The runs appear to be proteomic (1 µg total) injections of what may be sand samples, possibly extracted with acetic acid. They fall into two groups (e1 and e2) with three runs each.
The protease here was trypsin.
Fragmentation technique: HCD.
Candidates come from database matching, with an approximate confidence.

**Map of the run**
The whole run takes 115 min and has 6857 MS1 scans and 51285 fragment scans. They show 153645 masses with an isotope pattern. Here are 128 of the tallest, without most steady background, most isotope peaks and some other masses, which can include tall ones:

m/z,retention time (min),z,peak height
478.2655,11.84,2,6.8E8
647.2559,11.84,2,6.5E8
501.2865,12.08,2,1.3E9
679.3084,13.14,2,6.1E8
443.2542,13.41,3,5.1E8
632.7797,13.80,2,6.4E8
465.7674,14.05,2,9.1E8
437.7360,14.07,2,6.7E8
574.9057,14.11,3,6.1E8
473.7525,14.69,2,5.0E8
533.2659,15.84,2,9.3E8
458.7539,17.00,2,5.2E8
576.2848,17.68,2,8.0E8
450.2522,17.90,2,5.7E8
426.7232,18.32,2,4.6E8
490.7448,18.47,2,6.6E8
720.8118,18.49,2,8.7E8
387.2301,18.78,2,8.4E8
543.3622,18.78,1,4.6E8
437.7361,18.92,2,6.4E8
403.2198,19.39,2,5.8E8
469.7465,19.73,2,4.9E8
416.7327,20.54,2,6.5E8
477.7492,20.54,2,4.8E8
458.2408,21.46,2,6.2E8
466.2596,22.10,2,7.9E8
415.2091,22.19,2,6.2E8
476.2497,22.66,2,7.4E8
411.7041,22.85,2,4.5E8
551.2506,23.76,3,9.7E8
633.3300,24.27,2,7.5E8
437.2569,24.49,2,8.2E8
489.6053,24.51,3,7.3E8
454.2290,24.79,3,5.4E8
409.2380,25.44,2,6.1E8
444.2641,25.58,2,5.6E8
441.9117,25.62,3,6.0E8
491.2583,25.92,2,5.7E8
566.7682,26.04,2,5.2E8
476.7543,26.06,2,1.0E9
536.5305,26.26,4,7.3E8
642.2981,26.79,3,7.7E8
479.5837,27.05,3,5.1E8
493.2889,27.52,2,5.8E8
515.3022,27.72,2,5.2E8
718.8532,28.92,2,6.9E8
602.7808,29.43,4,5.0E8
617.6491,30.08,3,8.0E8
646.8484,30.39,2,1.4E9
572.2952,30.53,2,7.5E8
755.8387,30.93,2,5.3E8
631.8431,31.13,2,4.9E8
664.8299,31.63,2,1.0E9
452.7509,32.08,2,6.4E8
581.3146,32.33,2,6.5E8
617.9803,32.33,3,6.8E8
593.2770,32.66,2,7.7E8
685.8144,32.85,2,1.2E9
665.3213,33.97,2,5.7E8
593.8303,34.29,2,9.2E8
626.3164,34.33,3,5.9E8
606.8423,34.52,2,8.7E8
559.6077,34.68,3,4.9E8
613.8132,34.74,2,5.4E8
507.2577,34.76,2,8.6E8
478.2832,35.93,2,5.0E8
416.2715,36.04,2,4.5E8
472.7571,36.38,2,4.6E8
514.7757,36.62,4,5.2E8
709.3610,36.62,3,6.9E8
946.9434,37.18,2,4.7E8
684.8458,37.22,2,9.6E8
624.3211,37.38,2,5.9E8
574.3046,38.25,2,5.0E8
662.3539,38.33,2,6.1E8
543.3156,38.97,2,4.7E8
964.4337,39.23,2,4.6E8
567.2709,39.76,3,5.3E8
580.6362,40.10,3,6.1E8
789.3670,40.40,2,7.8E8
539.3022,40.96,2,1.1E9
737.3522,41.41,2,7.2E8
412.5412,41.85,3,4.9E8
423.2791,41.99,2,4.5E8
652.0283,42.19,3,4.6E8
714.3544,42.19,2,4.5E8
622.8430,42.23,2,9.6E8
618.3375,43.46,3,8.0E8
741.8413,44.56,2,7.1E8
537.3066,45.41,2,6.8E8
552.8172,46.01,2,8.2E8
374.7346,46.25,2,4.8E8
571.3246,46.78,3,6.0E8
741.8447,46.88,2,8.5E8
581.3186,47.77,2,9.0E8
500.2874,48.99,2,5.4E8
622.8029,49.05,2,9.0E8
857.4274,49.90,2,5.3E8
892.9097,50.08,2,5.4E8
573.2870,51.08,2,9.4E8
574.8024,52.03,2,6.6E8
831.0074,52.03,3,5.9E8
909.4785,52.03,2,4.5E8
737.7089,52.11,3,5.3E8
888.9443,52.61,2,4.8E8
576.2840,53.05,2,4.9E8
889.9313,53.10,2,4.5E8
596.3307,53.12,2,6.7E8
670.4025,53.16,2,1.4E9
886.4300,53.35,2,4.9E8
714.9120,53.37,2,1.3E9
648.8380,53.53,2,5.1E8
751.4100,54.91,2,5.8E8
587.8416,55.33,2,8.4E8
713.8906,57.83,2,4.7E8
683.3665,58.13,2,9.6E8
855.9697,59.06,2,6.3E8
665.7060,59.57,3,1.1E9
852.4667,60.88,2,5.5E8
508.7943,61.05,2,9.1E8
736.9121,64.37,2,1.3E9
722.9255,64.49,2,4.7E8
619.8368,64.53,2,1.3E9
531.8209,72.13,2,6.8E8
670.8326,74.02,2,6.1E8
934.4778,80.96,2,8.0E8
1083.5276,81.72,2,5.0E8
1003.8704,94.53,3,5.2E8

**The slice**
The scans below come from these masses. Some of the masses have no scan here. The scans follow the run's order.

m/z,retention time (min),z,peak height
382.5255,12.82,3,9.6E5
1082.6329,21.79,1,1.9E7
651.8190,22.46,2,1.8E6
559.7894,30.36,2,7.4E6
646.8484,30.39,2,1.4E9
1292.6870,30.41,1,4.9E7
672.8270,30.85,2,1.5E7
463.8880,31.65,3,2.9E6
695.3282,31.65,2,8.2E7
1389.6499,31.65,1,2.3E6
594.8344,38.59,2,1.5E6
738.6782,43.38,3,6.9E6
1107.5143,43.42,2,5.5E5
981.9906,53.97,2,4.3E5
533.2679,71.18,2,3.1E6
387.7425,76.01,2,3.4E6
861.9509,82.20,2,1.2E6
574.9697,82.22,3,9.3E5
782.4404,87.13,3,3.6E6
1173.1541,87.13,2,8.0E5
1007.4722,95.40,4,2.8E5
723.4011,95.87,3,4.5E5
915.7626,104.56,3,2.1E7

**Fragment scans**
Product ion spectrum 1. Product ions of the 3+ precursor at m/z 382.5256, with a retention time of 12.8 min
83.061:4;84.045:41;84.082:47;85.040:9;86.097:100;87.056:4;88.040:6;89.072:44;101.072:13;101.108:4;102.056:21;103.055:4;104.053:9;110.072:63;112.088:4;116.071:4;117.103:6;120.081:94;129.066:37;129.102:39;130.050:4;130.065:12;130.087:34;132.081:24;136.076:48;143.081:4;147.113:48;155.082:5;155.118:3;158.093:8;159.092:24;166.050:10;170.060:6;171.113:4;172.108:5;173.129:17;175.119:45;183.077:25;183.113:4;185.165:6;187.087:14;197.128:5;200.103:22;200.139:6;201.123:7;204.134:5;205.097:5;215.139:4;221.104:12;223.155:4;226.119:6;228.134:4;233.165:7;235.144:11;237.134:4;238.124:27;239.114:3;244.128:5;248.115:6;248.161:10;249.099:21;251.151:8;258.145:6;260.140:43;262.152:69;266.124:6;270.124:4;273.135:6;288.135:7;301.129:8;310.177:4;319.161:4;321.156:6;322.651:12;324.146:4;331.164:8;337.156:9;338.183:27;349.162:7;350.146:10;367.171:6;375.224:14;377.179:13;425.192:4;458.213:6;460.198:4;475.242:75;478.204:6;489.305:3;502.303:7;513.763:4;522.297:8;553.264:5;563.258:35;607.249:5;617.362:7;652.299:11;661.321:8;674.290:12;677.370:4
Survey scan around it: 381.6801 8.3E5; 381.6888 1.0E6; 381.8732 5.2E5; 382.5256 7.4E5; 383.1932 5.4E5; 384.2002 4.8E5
Ions assigned: 147.113: y1 +K | 375.224: y3 +ID | 522.297: y4 +F | 266.124: b2 +QH | 367.171: b3 +T | 248.115: b4++ +Q | 129.102: y1-H2O | 130.087: y1-NH3 | 244.128: y2-H2O | 249.099: b2-NH3 | 349.162: b3-H2O | 350.146: b3-NH3 | 478.204: b4-NH3 | 239.114: b4-H2O++ | 607.249: b5-NH3 | 101.072: a1 | 84.045: Imm-E-H2O | 84.082: Imm-K-NH3 | 86.097: Imm-L/I | 88.040: Imm-D | 101.108: Imm-K | 102.056: Imm-E | 110.072: Imm-H | 120.081: Imm-F
Putative IDs:
1. QHTQEFIDK [confident]

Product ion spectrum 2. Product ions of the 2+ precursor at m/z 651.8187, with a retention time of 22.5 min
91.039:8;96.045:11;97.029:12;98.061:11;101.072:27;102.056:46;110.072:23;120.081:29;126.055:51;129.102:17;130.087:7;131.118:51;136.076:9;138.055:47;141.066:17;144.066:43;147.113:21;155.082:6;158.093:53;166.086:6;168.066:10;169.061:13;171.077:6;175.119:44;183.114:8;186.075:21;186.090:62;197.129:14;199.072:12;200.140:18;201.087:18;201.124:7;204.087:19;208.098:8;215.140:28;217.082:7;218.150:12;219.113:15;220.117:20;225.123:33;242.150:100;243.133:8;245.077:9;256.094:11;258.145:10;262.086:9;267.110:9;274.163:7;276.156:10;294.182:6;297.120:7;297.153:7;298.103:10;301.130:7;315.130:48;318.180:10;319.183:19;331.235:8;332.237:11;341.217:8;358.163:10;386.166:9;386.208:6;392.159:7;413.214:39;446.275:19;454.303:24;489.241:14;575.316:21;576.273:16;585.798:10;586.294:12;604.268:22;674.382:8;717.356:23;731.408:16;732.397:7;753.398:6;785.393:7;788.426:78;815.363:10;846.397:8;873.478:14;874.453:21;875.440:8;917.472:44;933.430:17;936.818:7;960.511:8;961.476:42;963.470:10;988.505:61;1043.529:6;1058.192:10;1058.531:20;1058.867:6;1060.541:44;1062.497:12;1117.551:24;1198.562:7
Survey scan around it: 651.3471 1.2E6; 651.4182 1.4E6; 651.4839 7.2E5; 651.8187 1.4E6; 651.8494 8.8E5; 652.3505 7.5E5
Ions assigned: 175.119: y1 +R | 446.275: y4 +SIA | 575.316: y5 +E | 674.382: y6 +V | 731.408: y7 +G | 788.426: y8 +G | 917.472: y9 +E | 988.505: y10 +A | 1117.551: y11 +E | 186.090: b2 +NA | 315.130: b3 +E | 386.166: b4 +A | 386.208: y8-NH3++ | 585.798: y12-H2O++ | 169.061: b2-NH3 | 297.120: b3-H2O | 298.103: b3-NH3 | 158.093: a2 | 102.056: Imm-E
Putative IDs:
1. NAEAEGGVESIAR [confident]
Probable co-eluting peptide: IQVSGQLYHEK, 2+, precursor 651.35. Ions: 147.113: y1 | 242.150: b2 | 276.156: y2 | 341.217: b3 | 413.214: y3 | 961.476: y8 | 1060.541: y9

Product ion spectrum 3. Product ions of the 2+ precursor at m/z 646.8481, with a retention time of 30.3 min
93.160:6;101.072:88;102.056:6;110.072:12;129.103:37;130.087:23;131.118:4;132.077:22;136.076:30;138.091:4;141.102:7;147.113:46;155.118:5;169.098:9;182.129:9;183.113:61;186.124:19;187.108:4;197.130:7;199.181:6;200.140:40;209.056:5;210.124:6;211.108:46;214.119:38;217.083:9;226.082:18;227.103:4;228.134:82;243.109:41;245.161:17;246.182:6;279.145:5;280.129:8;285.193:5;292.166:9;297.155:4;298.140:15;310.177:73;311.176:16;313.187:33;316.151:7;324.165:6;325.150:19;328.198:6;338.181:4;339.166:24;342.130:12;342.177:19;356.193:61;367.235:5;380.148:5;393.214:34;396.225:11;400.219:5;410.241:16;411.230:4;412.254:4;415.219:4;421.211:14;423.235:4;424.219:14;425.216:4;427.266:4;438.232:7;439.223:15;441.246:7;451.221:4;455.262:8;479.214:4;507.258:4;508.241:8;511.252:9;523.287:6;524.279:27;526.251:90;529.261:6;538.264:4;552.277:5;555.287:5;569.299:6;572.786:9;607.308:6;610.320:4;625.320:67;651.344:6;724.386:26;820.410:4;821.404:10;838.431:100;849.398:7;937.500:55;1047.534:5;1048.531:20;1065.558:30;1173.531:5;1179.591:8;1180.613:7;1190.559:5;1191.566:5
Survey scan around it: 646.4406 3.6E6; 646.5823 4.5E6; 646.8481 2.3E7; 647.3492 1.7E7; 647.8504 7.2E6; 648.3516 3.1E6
Ions assigned: 147.113: y1 +K | 310.177: y2 +Y | 439.223: y3 +E | 526.251: y4 +S | 625.320: y5 +V | 724.386: y6 +V | 838.431: y7 +N | 937.500: y8 +V | 1065.558: y9 +Q | 1179.591: y10 +N | 228.134: b2 +LN | 356.193: b3 +Q | 455.262: b4 +V | 569.299: b5 +N | 129.103: y1-H2O | 130.087: y1-NH3 | 292.166: y2-H2O | 421.211: y3-H2O | 508.241: y4-H2O | 607.308: y5-H2O | 821.404: y7-NH3 | 1048.531: y9-NH3 | 524.279: y9-H2O++ | 210.124: b2-H2O | 211.108: b2-NH3 | 338.181: b3-H2O | 339.166: b3-NH3 | 438.232: b4-NH3 | 552.277: b5-NH3 | 651.344: b6-NH3 | 200.140: a2 | 328.198: a3 | 427.266: a4 | 169.098: VS-H2O internal | 186.124: VN-CO internal | 187.108: VS internal | 214.119: VN internal | 217.083: SE internal | 243.109: NQ internal | 298.140: VSE-H2O internal | 313.187: VNV internal | 316.151: VSE internal | 342.177: NQV internal | 380.148: SEY internal | 400.219: NVVS internal | 412.254: VNVV internal | 415.219: VVSE internal | 441.246: QVNV internal | 479.214: VSEY internal | 101.072: Imm-Q | 102.056: Imm-E | 136.076: Imm-Y
Putative IDs:
1. LNQVNVVSEYK [confident]

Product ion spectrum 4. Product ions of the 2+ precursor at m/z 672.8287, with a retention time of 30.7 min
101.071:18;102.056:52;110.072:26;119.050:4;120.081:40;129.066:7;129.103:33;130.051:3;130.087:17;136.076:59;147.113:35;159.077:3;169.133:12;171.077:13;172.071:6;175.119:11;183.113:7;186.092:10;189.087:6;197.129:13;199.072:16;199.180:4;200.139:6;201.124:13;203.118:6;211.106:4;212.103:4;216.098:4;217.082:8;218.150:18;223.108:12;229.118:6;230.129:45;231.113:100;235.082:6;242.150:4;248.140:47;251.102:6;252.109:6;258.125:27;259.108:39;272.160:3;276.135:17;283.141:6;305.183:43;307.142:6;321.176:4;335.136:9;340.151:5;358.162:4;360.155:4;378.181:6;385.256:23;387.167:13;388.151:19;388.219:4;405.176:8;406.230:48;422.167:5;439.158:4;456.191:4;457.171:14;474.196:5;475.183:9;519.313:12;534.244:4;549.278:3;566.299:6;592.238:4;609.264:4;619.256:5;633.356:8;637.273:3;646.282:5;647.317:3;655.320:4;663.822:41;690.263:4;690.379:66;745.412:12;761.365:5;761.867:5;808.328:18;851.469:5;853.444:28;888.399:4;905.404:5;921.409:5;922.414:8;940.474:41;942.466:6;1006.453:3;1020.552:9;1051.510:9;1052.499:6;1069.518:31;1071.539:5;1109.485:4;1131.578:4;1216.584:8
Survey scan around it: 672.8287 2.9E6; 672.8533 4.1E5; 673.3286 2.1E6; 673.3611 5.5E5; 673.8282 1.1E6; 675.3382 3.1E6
Ions assigned: 147.113: y1 +K | 218.150: y2 +A | 305.183: y3 +S | 406.230: y4 +T | 519.313: y5 +I | 633.356: y6 +N | 690.379: y7 +G | 853.444: y8 +Y | 940.474: y9 +S | 1069.518: y10 +E | 1216.584: y11 +F | 276.135: b2 +QF | 405.176: b3 +E | 129.103: y1-H2O | 130.087: y1-NH3 | 200.139: y2-H2O | 201.124: y2-NH3 | 388.219: y4-H2O | 1051.510: y10-H2O | 1052.499: y10-NH3 | 258.125: b2-H2O | 259.108: b2-NH3 | 387.167: b3-H2O | 388.151: b3-NH3 | 474.196: b4-H2O | 475.183: b4-NH3 | 808.328: b7-H2O | 921.409: b8-H2O | 1109.485: b10-H2O | 101.071: a1 | 248.140: a2 | 663.822: precursor-H2O++ | 159.077: SA internal | 171.077: TS-H2O internal | 172.071: GN internal | 189.087: TS internal | 199.072: ES-H2O internal | 217.082: ES internal | 223.108: SY-CO internal | 251.102: SY internal | 335.136: YGN internal | 422.167: SYGN internal | 102.056: Imm-E | 120.081: Imm-F | 136.076: Imm-Y
Putative IDs:
1. QFESYGNITSAK [confident]

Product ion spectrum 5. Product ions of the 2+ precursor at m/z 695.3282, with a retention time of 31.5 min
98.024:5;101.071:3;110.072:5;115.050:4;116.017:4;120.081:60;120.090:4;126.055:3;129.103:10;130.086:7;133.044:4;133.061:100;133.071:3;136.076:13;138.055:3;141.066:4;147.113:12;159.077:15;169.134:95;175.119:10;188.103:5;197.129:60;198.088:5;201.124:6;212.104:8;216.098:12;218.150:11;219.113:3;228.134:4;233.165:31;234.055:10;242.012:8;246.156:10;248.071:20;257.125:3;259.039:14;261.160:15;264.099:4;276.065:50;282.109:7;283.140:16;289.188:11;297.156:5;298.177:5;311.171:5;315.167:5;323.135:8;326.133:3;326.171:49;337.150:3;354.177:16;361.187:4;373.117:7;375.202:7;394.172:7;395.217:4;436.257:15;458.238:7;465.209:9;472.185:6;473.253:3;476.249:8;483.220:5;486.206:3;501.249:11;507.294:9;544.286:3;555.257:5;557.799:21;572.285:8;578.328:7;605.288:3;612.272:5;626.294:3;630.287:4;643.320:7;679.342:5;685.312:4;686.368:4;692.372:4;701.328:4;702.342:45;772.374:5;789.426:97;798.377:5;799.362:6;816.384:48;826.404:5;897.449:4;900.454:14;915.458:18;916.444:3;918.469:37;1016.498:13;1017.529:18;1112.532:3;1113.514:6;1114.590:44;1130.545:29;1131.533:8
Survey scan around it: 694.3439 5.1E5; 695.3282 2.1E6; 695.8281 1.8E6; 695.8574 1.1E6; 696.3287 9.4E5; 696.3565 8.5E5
Ions assigned: 147.113: y1 +K | 218.150: y2 +A | 289.188: y3 +A | 436.257: y4 +F | 507.294: y5 +A | 578.328: y6 +A | 692.372: y7 +N | 789.426: y8 +P | 395.217: y8++ | 918.469: y9 +E | 1017.529: y10 +V | 1114.590: y11 +P | 557.799: y11++ | 276.065: b2 +DC[Carbamidomethyl] | 373.117: b3 +P | 472.185: b4 +V | 129.103: y1-H2O | 130.086: y1-NH3 | 201.124: y2-NH3 | 900.454: y9-H2O | 248.071: a2 | 257.125: NAA internal | 283.140: PNA internal | 326.171: PVE internal | 354.177: PNAA internal | 361.187: AAFA internal | 501.249: PNAAF internal | 572.285: PNAAFA internal | 120.081: Imm-F | 133.044: Imm-C(cam)
Putative IDs:
1. DC[Carbamidomethyl]PVEPNAAFAAK [confident]

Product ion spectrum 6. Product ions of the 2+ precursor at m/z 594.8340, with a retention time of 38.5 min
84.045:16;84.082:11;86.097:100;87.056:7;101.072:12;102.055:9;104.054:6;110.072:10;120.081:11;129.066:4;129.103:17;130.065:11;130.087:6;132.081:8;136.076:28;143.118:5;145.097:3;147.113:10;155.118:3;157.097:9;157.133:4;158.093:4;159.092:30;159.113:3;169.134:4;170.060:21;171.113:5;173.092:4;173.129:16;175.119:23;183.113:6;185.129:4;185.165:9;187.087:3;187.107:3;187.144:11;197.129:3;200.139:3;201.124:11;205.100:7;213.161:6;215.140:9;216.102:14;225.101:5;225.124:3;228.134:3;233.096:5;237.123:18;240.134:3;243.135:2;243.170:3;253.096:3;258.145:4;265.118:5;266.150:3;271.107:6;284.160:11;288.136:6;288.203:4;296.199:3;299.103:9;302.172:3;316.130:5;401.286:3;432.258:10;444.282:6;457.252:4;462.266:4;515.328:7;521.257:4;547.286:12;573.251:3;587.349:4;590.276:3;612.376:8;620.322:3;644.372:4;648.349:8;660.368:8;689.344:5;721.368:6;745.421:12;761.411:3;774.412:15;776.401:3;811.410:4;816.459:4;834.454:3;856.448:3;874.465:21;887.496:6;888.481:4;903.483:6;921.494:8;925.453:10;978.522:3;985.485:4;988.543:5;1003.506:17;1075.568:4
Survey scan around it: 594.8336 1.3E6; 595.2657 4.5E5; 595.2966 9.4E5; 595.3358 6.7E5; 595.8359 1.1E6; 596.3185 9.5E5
Ions assigned: 175.119: y1 +R | 432.258: y4 +SAV | 547.286: y5 +D | 660.368: y6 +I | 774.412: y7 +N | 887.496: y8 +L | 988.543: y9 +T | 1075.568: y10 +S | 201.124: b2 +LS | 302.172: b3 +T | 158.093: y1-NH3 | 183.113: b2-H2O | 284.160: b3-H2O | 173.129: a2 | 240.134: SAV-H2O internal | 258.145: SAV internal | 86.097: Imm-L/I | 87.056: Imm-N
Putative IDs:
1. LSTLNIDSAVR [confident]
Probable co-eluting peptide: WEETENLIR, 2+, precursor 595.30. Ions: 288.203: y2 | 316.130: b2 | 401.286: y3 | 515.328: y4 | 644.372: y5 | 745.421: y6 | 874.465: y7 | 1003.506: y8

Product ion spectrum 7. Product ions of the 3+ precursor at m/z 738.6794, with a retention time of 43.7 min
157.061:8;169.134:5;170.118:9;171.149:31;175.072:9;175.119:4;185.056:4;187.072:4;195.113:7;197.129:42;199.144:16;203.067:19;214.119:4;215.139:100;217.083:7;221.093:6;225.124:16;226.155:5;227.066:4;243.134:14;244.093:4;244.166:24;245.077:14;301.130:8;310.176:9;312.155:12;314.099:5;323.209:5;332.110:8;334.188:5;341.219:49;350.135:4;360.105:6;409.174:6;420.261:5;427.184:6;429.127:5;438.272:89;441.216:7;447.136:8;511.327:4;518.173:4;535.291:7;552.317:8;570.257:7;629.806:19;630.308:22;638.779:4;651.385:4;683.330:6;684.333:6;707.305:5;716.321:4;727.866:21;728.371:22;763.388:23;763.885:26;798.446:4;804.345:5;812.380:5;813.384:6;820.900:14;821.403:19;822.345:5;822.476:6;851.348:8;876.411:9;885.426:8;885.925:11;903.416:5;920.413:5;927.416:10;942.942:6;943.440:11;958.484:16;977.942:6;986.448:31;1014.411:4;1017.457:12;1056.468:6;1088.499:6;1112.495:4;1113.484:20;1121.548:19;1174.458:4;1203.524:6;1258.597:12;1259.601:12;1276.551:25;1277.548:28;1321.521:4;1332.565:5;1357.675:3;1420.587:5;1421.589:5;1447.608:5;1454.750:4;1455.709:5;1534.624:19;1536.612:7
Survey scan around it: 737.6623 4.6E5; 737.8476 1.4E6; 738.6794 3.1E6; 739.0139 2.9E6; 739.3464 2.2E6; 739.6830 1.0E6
Ions assigned: 244.166: y2 +PK | 341.219: y3 +P | 438.272: y4 +P | 552.317: y5 +N | 651.385: y6 +V | 798.446: y7 +F | 958.484: y8 +C[Carbamidomethyl] | 1121.548: y9 +Y | 1258.597: y10 +H | 629.806: y10++ | 1357.675: y11 +V | 727.866: y12++ +P | 763.388: y13++ +A | 820.900: y14++ +D | 885.426: y15++ +E | 942.942: y16++ +D | 986.448: y17++ +S | 243.134: b2 +EI | 226.155: y2-H2O | 323.209: y3-H2O | 420.261: y4-H2O | 535.291: y5-NH3 | 812.380: y14-NH3++ | 876.411: y15-H2O++ | 977.942: y17-NH3++ | 225.124: b2-H2O | 312.155: b3-H2O | 427.184: b4-H2O | 215.139: a2 | 169.134: PV-CO internal | 175.072: SD-CO internal | 185.056: SD-H2O internal | 187.072: DA internal | 195.113: PP internal | 197.129: PV internal | 203.067: SD internal | 214.119: VN internal | 217.083: DE-CO internal | 227.066: DE-H2O internal | 245.077: DE internal | 301.130: HY internal | 314.099: SDE-H2O internal | 332.110: SDE internal | 334.188: PVH internal | 360.105: DED internal | 447.136: SDED internal | 630.308: y10++ M+1 | 728.371: y12++ M+1 | 763.885: y13++ M+1 | 821.403: y14++ M+1 | 885.925: y15++ M+1 | 943.440: y16++ M+1 | 1259.601: y10 M+1
Putative IDs:
1. EISDEDAPVHYC[Carbamidomethyl]FVNPPPK [confident]

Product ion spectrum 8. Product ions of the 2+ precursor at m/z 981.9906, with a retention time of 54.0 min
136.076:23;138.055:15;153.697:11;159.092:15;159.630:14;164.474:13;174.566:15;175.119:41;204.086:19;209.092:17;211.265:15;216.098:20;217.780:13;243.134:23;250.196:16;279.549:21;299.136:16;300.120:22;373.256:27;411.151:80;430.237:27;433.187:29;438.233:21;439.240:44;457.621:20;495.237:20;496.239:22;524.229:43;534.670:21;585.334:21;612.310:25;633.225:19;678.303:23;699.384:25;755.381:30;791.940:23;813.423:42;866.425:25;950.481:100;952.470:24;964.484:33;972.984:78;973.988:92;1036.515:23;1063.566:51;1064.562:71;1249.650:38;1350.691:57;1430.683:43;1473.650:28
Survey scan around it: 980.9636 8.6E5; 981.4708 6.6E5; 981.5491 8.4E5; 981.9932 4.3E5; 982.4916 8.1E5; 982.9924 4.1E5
Ions assigned: 175.119: y1 +R | 373.256: y3 +VV | 585.334: y5 +PD | 699.384: y6 +N | 813.423: y7 +N | 950.481: y8 +H | 1063.566: y9 +I | 1249.650: y10 +W | 1350.691: y11 +T | 209.092: b2-H2O | 411.151: b4-H2O | 972.984: precursor-H2O++ | 300.120: PSD internal | 159.092: Imm-W
Putative IDs:
1. EPSDLATWIHNNPDVVR [confident]

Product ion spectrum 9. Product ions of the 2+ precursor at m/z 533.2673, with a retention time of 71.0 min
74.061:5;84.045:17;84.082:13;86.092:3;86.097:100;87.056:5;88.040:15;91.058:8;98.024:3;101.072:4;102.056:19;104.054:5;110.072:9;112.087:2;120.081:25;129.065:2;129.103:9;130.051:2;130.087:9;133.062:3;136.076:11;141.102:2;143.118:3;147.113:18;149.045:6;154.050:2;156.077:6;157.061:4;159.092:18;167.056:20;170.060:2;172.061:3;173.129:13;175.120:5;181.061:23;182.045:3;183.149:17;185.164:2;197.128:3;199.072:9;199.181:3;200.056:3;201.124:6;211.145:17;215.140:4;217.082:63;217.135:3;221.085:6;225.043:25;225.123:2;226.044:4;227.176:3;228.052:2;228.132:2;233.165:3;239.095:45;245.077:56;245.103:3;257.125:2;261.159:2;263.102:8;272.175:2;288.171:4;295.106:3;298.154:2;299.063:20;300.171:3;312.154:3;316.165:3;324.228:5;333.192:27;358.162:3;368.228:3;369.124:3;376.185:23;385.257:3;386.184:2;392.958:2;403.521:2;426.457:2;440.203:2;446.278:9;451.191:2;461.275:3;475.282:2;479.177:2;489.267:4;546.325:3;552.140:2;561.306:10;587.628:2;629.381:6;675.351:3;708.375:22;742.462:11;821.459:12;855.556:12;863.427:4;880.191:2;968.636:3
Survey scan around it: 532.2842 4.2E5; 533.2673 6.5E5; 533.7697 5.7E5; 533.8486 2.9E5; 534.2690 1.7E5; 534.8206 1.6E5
Ions assigned: 147.113: y1 +K | 333.192: y2 +W | 446.278: y3 +L | 561.306: y4 +D | 708.375: y5 +F | 821.459: y6 +L | 245.077: b2 +DE | 358.162: b3 +L | 129.103: y1-H2O | 130.087: y1-NH3 | 316.165: y2-NH3 | 88.040: a1 | 217.082: a2 | 233.165: LF-CO internal | 261.159: LF internal | 263.102: FD internal | 272.175: LW-CO internal | 300.171: LW internal | 376.185: LFD internal | 84.045: Imm-E-H2O | 84.082: Imm-K-NH3 | 86.097: Imm-L/I | 102.056: Imm-E | 120.081: Imm-F | 159.092: Imm-W
Putative IDs:
1. DELFDLWK [confident]

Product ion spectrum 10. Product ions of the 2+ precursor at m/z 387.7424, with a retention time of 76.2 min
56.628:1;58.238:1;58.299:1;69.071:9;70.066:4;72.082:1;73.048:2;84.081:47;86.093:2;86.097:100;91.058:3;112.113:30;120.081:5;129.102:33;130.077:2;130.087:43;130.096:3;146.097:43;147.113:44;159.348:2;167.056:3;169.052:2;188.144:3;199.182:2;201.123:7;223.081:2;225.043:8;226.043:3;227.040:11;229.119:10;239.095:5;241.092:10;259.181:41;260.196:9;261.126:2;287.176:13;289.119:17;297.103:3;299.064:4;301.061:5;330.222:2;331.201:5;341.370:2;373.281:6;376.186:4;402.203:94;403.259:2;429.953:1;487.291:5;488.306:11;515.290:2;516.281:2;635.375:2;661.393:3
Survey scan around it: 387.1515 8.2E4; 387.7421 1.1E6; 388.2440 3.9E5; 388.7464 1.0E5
Ions assigned: no assignments
Putative IDs: unknown

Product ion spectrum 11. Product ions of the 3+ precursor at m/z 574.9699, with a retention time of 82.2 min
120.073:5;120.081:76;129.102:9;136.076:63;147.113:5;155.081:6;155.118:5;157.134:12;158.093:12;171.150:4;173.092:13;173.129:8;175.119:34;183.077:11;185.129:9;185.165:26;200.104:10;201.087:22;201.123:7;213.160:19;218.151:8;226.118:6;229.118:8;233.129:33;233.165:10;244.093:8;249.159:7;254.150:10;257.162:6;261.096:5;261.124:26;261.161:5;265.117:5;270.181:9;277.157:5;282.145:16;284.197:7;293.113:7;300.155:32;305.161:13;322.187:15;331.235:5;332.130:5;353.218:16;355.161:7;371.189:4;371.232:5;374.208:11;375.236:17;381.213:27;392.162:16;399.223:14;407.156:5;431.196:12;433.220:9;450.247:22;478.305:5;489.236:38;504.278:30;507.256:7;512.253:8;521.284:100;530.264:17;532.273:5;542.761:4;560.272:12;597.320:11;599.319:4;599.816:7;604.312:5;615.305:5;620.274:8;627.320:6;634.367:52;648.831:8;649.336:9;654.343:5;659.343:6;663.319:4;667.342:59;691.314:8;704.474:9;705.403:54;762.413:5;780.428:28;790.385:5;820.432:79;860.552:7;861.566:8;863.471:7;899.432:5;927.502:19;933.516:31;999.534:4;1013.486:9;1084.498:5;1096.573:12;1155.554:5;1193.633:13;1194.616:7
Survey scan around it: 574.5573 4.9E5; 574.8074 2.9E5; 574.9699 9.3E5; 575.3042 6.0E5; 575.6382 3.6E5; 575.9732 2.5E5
Ions assigned: 175.119: y1 +R | 322.187: y2 +F | 450.247: y3 +Q | 521.284: y4 +A | 634.367: y5 +L | 705.403: y6 +A | 820.432: y7 +D | 933.516: y8 +L | 1096.573: y9 +Y | 1193.633: y10 +P | 597.320: y10++ | 201.087: b2 +EA | 300.155: b3 +V | 399.223: b4 +V | 530.264: b5 +M | 627.320: b6 +P | 790.385: b7 +Y | 158.093: y1-NH3 | 305.161: y2-NH3 | 433.220: y3-NH3 | 183.077: b2-H2O | 282.145: b3-H2O | 381.213: b4-H2O | 512.253: b5-H2O | 173.092: a2 | 371.232: a4 | 599.319: a6 | 157.134: AL-CO internal | 185.129: AL internal | 200.104: AQ internal | 201.123: LD-CO internal | 229.118: LD internal | 233.129: PY-CO internal | 249.159: YL-CO internal | 261.124: PY internal | 270.181: AVV internal | 277.157: YL internal | 374.208: PYL internal | 392.162: MPY internal | 489.236: PYLD internal | 560.272: PYLDA internal | 120.081: Imm-F | 136.076: Imm-Y
Putative IDs:
1. EAVVMPYLDALAQFR [confident]
Probable co-eluting peptide: VLAQGIHFSASNAAFLYETVR, 4+, precursor 574.31. Ions: 213.160: b2 | 284.197: b3 | 375.236: y3 | 504.278: y4 | 667.342: y5 | 780.428: y6

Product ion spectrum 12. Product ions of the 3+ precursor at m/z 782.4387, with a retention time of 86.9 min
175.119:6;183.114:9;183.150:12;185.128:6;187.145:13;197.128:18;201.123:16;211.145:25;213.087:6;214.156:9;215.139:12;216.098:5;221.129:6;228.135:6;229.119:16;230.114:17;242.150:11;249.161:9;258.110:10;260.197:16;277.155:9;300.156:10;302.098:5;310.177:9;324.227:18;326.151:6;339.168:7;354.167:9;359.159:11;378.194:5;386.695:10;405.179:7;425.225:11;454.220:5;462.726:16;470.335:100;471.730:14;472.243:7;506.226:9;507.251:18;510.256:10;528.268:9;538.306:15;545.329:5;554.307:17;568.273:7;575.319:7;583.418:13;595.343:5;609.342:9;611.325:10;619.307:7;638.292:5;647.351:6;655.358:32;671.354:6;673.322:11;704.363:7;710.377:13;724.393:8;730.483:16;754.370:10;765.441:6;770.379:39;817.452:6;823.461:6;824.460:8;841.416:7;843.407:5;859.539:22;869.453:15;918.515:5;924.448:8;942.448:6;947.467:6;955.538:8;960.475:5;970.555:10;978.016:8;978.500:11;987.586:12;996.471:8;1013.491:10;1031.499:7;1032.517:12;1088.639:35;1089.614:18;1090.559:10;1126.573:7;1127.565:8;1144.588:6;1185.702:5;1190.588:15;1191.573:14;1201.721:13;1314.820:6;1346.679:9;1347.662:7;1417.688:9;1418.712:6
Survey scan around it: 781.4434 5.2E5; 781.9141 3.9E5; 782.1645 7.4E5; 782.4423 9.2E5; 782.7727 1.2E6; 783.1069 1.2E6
Ions assigned: 260.197: y2 +LK | 187.145: y3++ +L | 470.335: y4 +P | 583.418: y5 +L | 730.483: y6 +F | 859.539: y7 +E | 987.586: y8 +Q | 1088.639: y9 +T | 1201.721: y10 +I | 1314.820: y11 +L | 242.150: b2 +QL | 472.243: b4 +ET | 673.322: b6 +NS | 960.475: b9 +VST | 1031.499: b10 +A | 1144.588: b11 +L | 970.555: y8-NH3 | 354.167: b3-NH3 | 568.273: b5-H2O | 754.370: b7-H2O | 841.416: b8-H2O | 942.448: b9-H2O | 1013.491: b10-H2O | 1126.573: b11-H2O | 1127.565: b11-NH3 | 214.156: a2 | 324.227: LPL internal | 359.159: TQE internal | 405.179: QEF internal | 506.226: TQEF internal
Putative IDs:
1. QLETNSVSTALITQEFLPLLK [confident]

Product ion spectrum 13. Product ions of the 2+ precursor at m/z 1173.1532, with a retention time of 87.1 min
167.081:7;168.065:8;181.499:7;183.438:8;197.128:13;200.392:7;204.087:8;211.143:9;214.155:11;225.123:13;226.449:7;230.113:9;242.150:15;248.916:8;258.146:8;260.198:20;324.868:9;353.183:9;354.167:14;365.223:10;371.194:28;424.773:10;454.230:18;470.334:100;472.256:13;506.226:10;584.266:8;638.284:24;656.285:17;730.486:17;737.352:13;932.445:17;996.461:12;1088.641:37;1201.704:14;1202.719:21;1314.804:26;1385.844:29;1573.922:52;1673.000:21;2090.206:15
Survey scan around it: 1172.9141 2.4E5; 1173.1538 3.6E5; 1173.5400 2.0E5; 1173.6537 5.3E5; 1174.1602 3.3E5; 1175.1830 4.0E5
The same neutral mass as scan 12, at another charge and at about the same time. The peaks in common include that scan's b2, y2, y4, y6, y9 and y11.
Ions assigned: 260.198: y2 +LK | 470.334: y4 +PL | 730.486: y6 +FL | 1088.641: y9 +TQE | 1314.804: y11 +LI | 1385.844: y12 +A | 1573.922: y14 +ST | 1673.000: y15 +V | 242.150: b2 +QL | 371.194: b3 +E | 225.123: b2-NH3 | 353.183: b3-H2O | 354.167: b3-NH3 | 454.230: b4-H2O | 656.285: b6-NH3 | 214.155: a2 | 211.143: LP internal | 230.113: TQ internal | 506.226: TQEF internal
Putative IDs:
1. QLETNSVSTALITQEFLPLLK [confident]

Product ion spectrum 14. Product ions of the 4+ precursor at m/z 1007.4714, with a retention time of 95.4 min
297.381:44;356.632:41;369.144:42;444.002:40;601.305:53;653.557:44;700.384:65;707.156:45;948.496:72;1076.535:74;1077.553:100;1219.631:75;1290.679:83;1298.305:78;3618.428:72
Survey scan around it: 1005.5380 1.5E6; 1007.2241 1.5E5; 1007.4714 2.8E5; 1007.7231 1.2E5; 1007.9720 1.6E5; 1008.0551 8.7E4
Ions assigned: 601.305: y5 | 700.384: y6 +V | 948.496: y8 +TF | 1076.535: b10
Putative IDs:
1. VLIYNGDVDSVC[Carbamidomethyl]SMFEAESMINNFAAAQTFVSNQPR at M+2 [doubtful]
2. VLIYN[Deamidated]GDVDSVC[Carbamidomethyl]SMFEAESMINNFAAAQTFVSNQPR at M+1 [doubtful]

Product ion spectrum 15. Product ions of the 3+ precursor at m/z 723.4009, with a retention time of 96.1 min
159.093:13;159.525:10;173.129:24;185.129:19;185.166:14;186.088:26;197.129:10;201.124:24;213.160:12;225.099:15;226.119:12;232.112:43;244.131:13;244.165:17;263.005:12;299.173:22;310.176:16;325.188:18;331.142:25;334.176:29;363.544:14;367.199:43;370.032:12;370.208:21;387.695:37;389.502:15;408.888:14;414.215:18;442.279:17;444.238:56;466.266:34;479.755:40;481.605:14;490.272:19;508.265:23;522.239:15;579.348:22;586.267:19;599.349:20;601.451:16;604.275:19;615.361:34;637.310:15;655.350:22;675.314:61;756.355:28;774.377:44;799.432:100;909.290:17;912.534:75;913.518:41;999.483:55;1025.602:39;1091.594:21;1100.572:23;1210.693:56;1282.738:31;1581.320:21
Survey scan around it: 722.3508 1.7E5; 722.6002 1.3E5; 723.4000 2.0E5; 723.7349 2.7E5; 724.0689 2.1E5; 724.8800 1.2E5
Ions assigned: 310.176: y2 +YK | 367.199: y3 +G | 466.266: y4 +V | 579.348: y5 +L | 799.432: y7 +GY | 912.534: y8 +I | 1025.602: y9 +L | 1210.693: y12 +GGA | 331.142: b3 +C[Carbamidomethyl]VA | 604.275: b6 +TTA | 675.314: b7 +A | 774.377: b8 +V | 586.267: b6-H2O | 232.112: a2 | 186.088: AGG internal | 226.119: TAA-H2O internal | 244.131: TAA internal | 299.173: LAGG internal | 334.176: IGY internal
Putative IDs:
1. C[Carbamidomethyl]VATTAAVLAGGALIGYLVGYK [confident]

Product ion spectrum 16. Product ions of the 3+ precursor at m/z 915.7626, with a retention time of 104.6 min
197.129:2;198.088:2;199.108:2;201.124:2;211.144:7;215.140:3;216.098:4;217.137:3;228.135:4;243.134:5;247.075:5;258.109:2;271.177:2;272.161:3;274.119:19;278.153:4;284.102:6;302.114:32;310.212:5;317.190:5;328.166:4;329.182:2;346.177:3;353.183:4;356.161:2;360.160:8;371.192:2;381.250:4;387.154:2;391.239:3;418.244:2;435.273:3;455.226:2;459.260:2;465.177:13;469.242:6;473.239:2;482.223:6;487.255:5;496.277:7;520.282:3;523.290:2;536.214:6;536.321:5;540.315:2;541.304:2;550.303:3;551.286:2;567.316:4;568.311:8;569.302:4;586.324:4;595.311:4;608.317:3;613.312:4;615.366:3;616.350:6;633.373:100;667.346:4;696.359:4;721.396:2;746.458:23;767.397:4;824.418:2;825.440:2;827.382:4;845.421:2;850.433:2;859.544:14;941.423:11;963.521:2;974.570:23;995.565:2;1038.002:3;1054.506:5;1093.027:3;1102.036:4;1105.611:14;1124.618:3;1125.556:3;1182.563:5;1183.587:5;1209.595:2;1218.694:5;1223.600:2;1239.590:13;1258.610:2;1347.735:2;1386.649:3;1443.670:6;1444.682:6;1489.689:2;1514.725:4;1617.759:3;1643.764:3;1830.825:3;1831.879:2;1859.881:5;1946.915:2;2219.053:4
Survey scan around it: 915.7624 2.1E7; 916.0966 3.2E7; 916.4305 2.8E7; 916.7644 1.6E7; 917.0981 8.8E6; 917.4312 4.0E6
Ions assigned: 278.153: y2 +MK | 391.239: y3 +L | 520.282: y4 +E | 667.346: y5 +F | 827.382: y6 +C[Carbamidomethyl] | 941.423: y7 +N | 1054.506: y8 +L | 1125.556: y9 +A | 1182.563: y10 +G | 1239.590: y11 +G | 1386.649: y12 +F | 1443.670: y13 +G | 1514.725: y14 +A | 1643.764: y15 +E | 302.114: b2 +DW | 465.177: b3 +Y | 536.214: b4 +A | 845.421: b7 +PIV | 284.102: b2-H2O | 274.119: a2 | 258.109: ADA internal | 310.212: PIV internal | 381.250: APIV internal | 387.154: ADAE internal | 496.277: PIVAD internal | 567.316: PIVADA internal | 1444.682: y13 M+1
Putative IDs:
1. DWYAPIVADAEAGFGGALNC[Carbamidomethyl]FELMK [confident]

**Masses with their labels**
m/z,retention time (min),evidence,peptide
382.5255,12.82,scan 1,QHTQEFIDK
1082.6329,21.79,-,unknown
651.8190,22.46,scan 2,NAEAEGGVESIAR
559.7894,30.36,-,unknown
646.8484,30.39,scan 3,LNQVNVVSEYK
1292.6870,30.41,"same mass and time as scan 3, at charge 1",LNQVNVVSEYK
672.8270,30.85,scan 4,QFESYGNITSAK
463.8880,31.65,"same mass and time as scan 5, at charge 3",DC[Carbamidomethyl]PVEPNAAFAAK
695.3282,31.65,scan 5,DC[Carbamidomethyl]PVEPNAAFAAK
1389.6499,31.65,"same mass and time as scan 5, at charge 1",DC[Carbamidomethyl]PVEPNAAFAAK
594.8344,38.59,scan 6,LSTLNIDSAVR
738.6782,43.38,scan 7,EISDEDAPVHYC[Carbamidomethyl]FVNPPPK
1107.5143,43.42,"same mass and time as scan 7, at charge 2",EISDEDAPVHYC[Carbamidomethyl]FVNPPPK
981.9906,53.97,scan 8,EPSDLATWIHNNPDVVR
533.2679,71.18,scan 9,DELFDLWK
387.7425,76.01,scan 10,unknown
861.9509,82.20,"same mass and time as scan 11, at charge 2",EAVVMPYLDALAQFR
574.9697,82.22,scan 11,EAVVMPYLDALAQFR
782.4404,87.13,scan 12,QLETNSVSTALITQEFLPLLK
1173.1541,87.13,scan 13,QLETNSVSTALITQEFLPLLK
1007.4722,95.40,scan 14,VLIYNGDVDSVC[Carbamidomethyl]SMFEAESMINNFAAAQTFVSNQPR at M+2 (only a guess)
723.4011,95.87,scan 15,C[Carbamidomethyl]VATTAAVLAGGALIGYLVGYK
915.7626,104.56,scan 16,DWYAPIVADAEAGFGGALNC[Carbamidomethyl]FELMK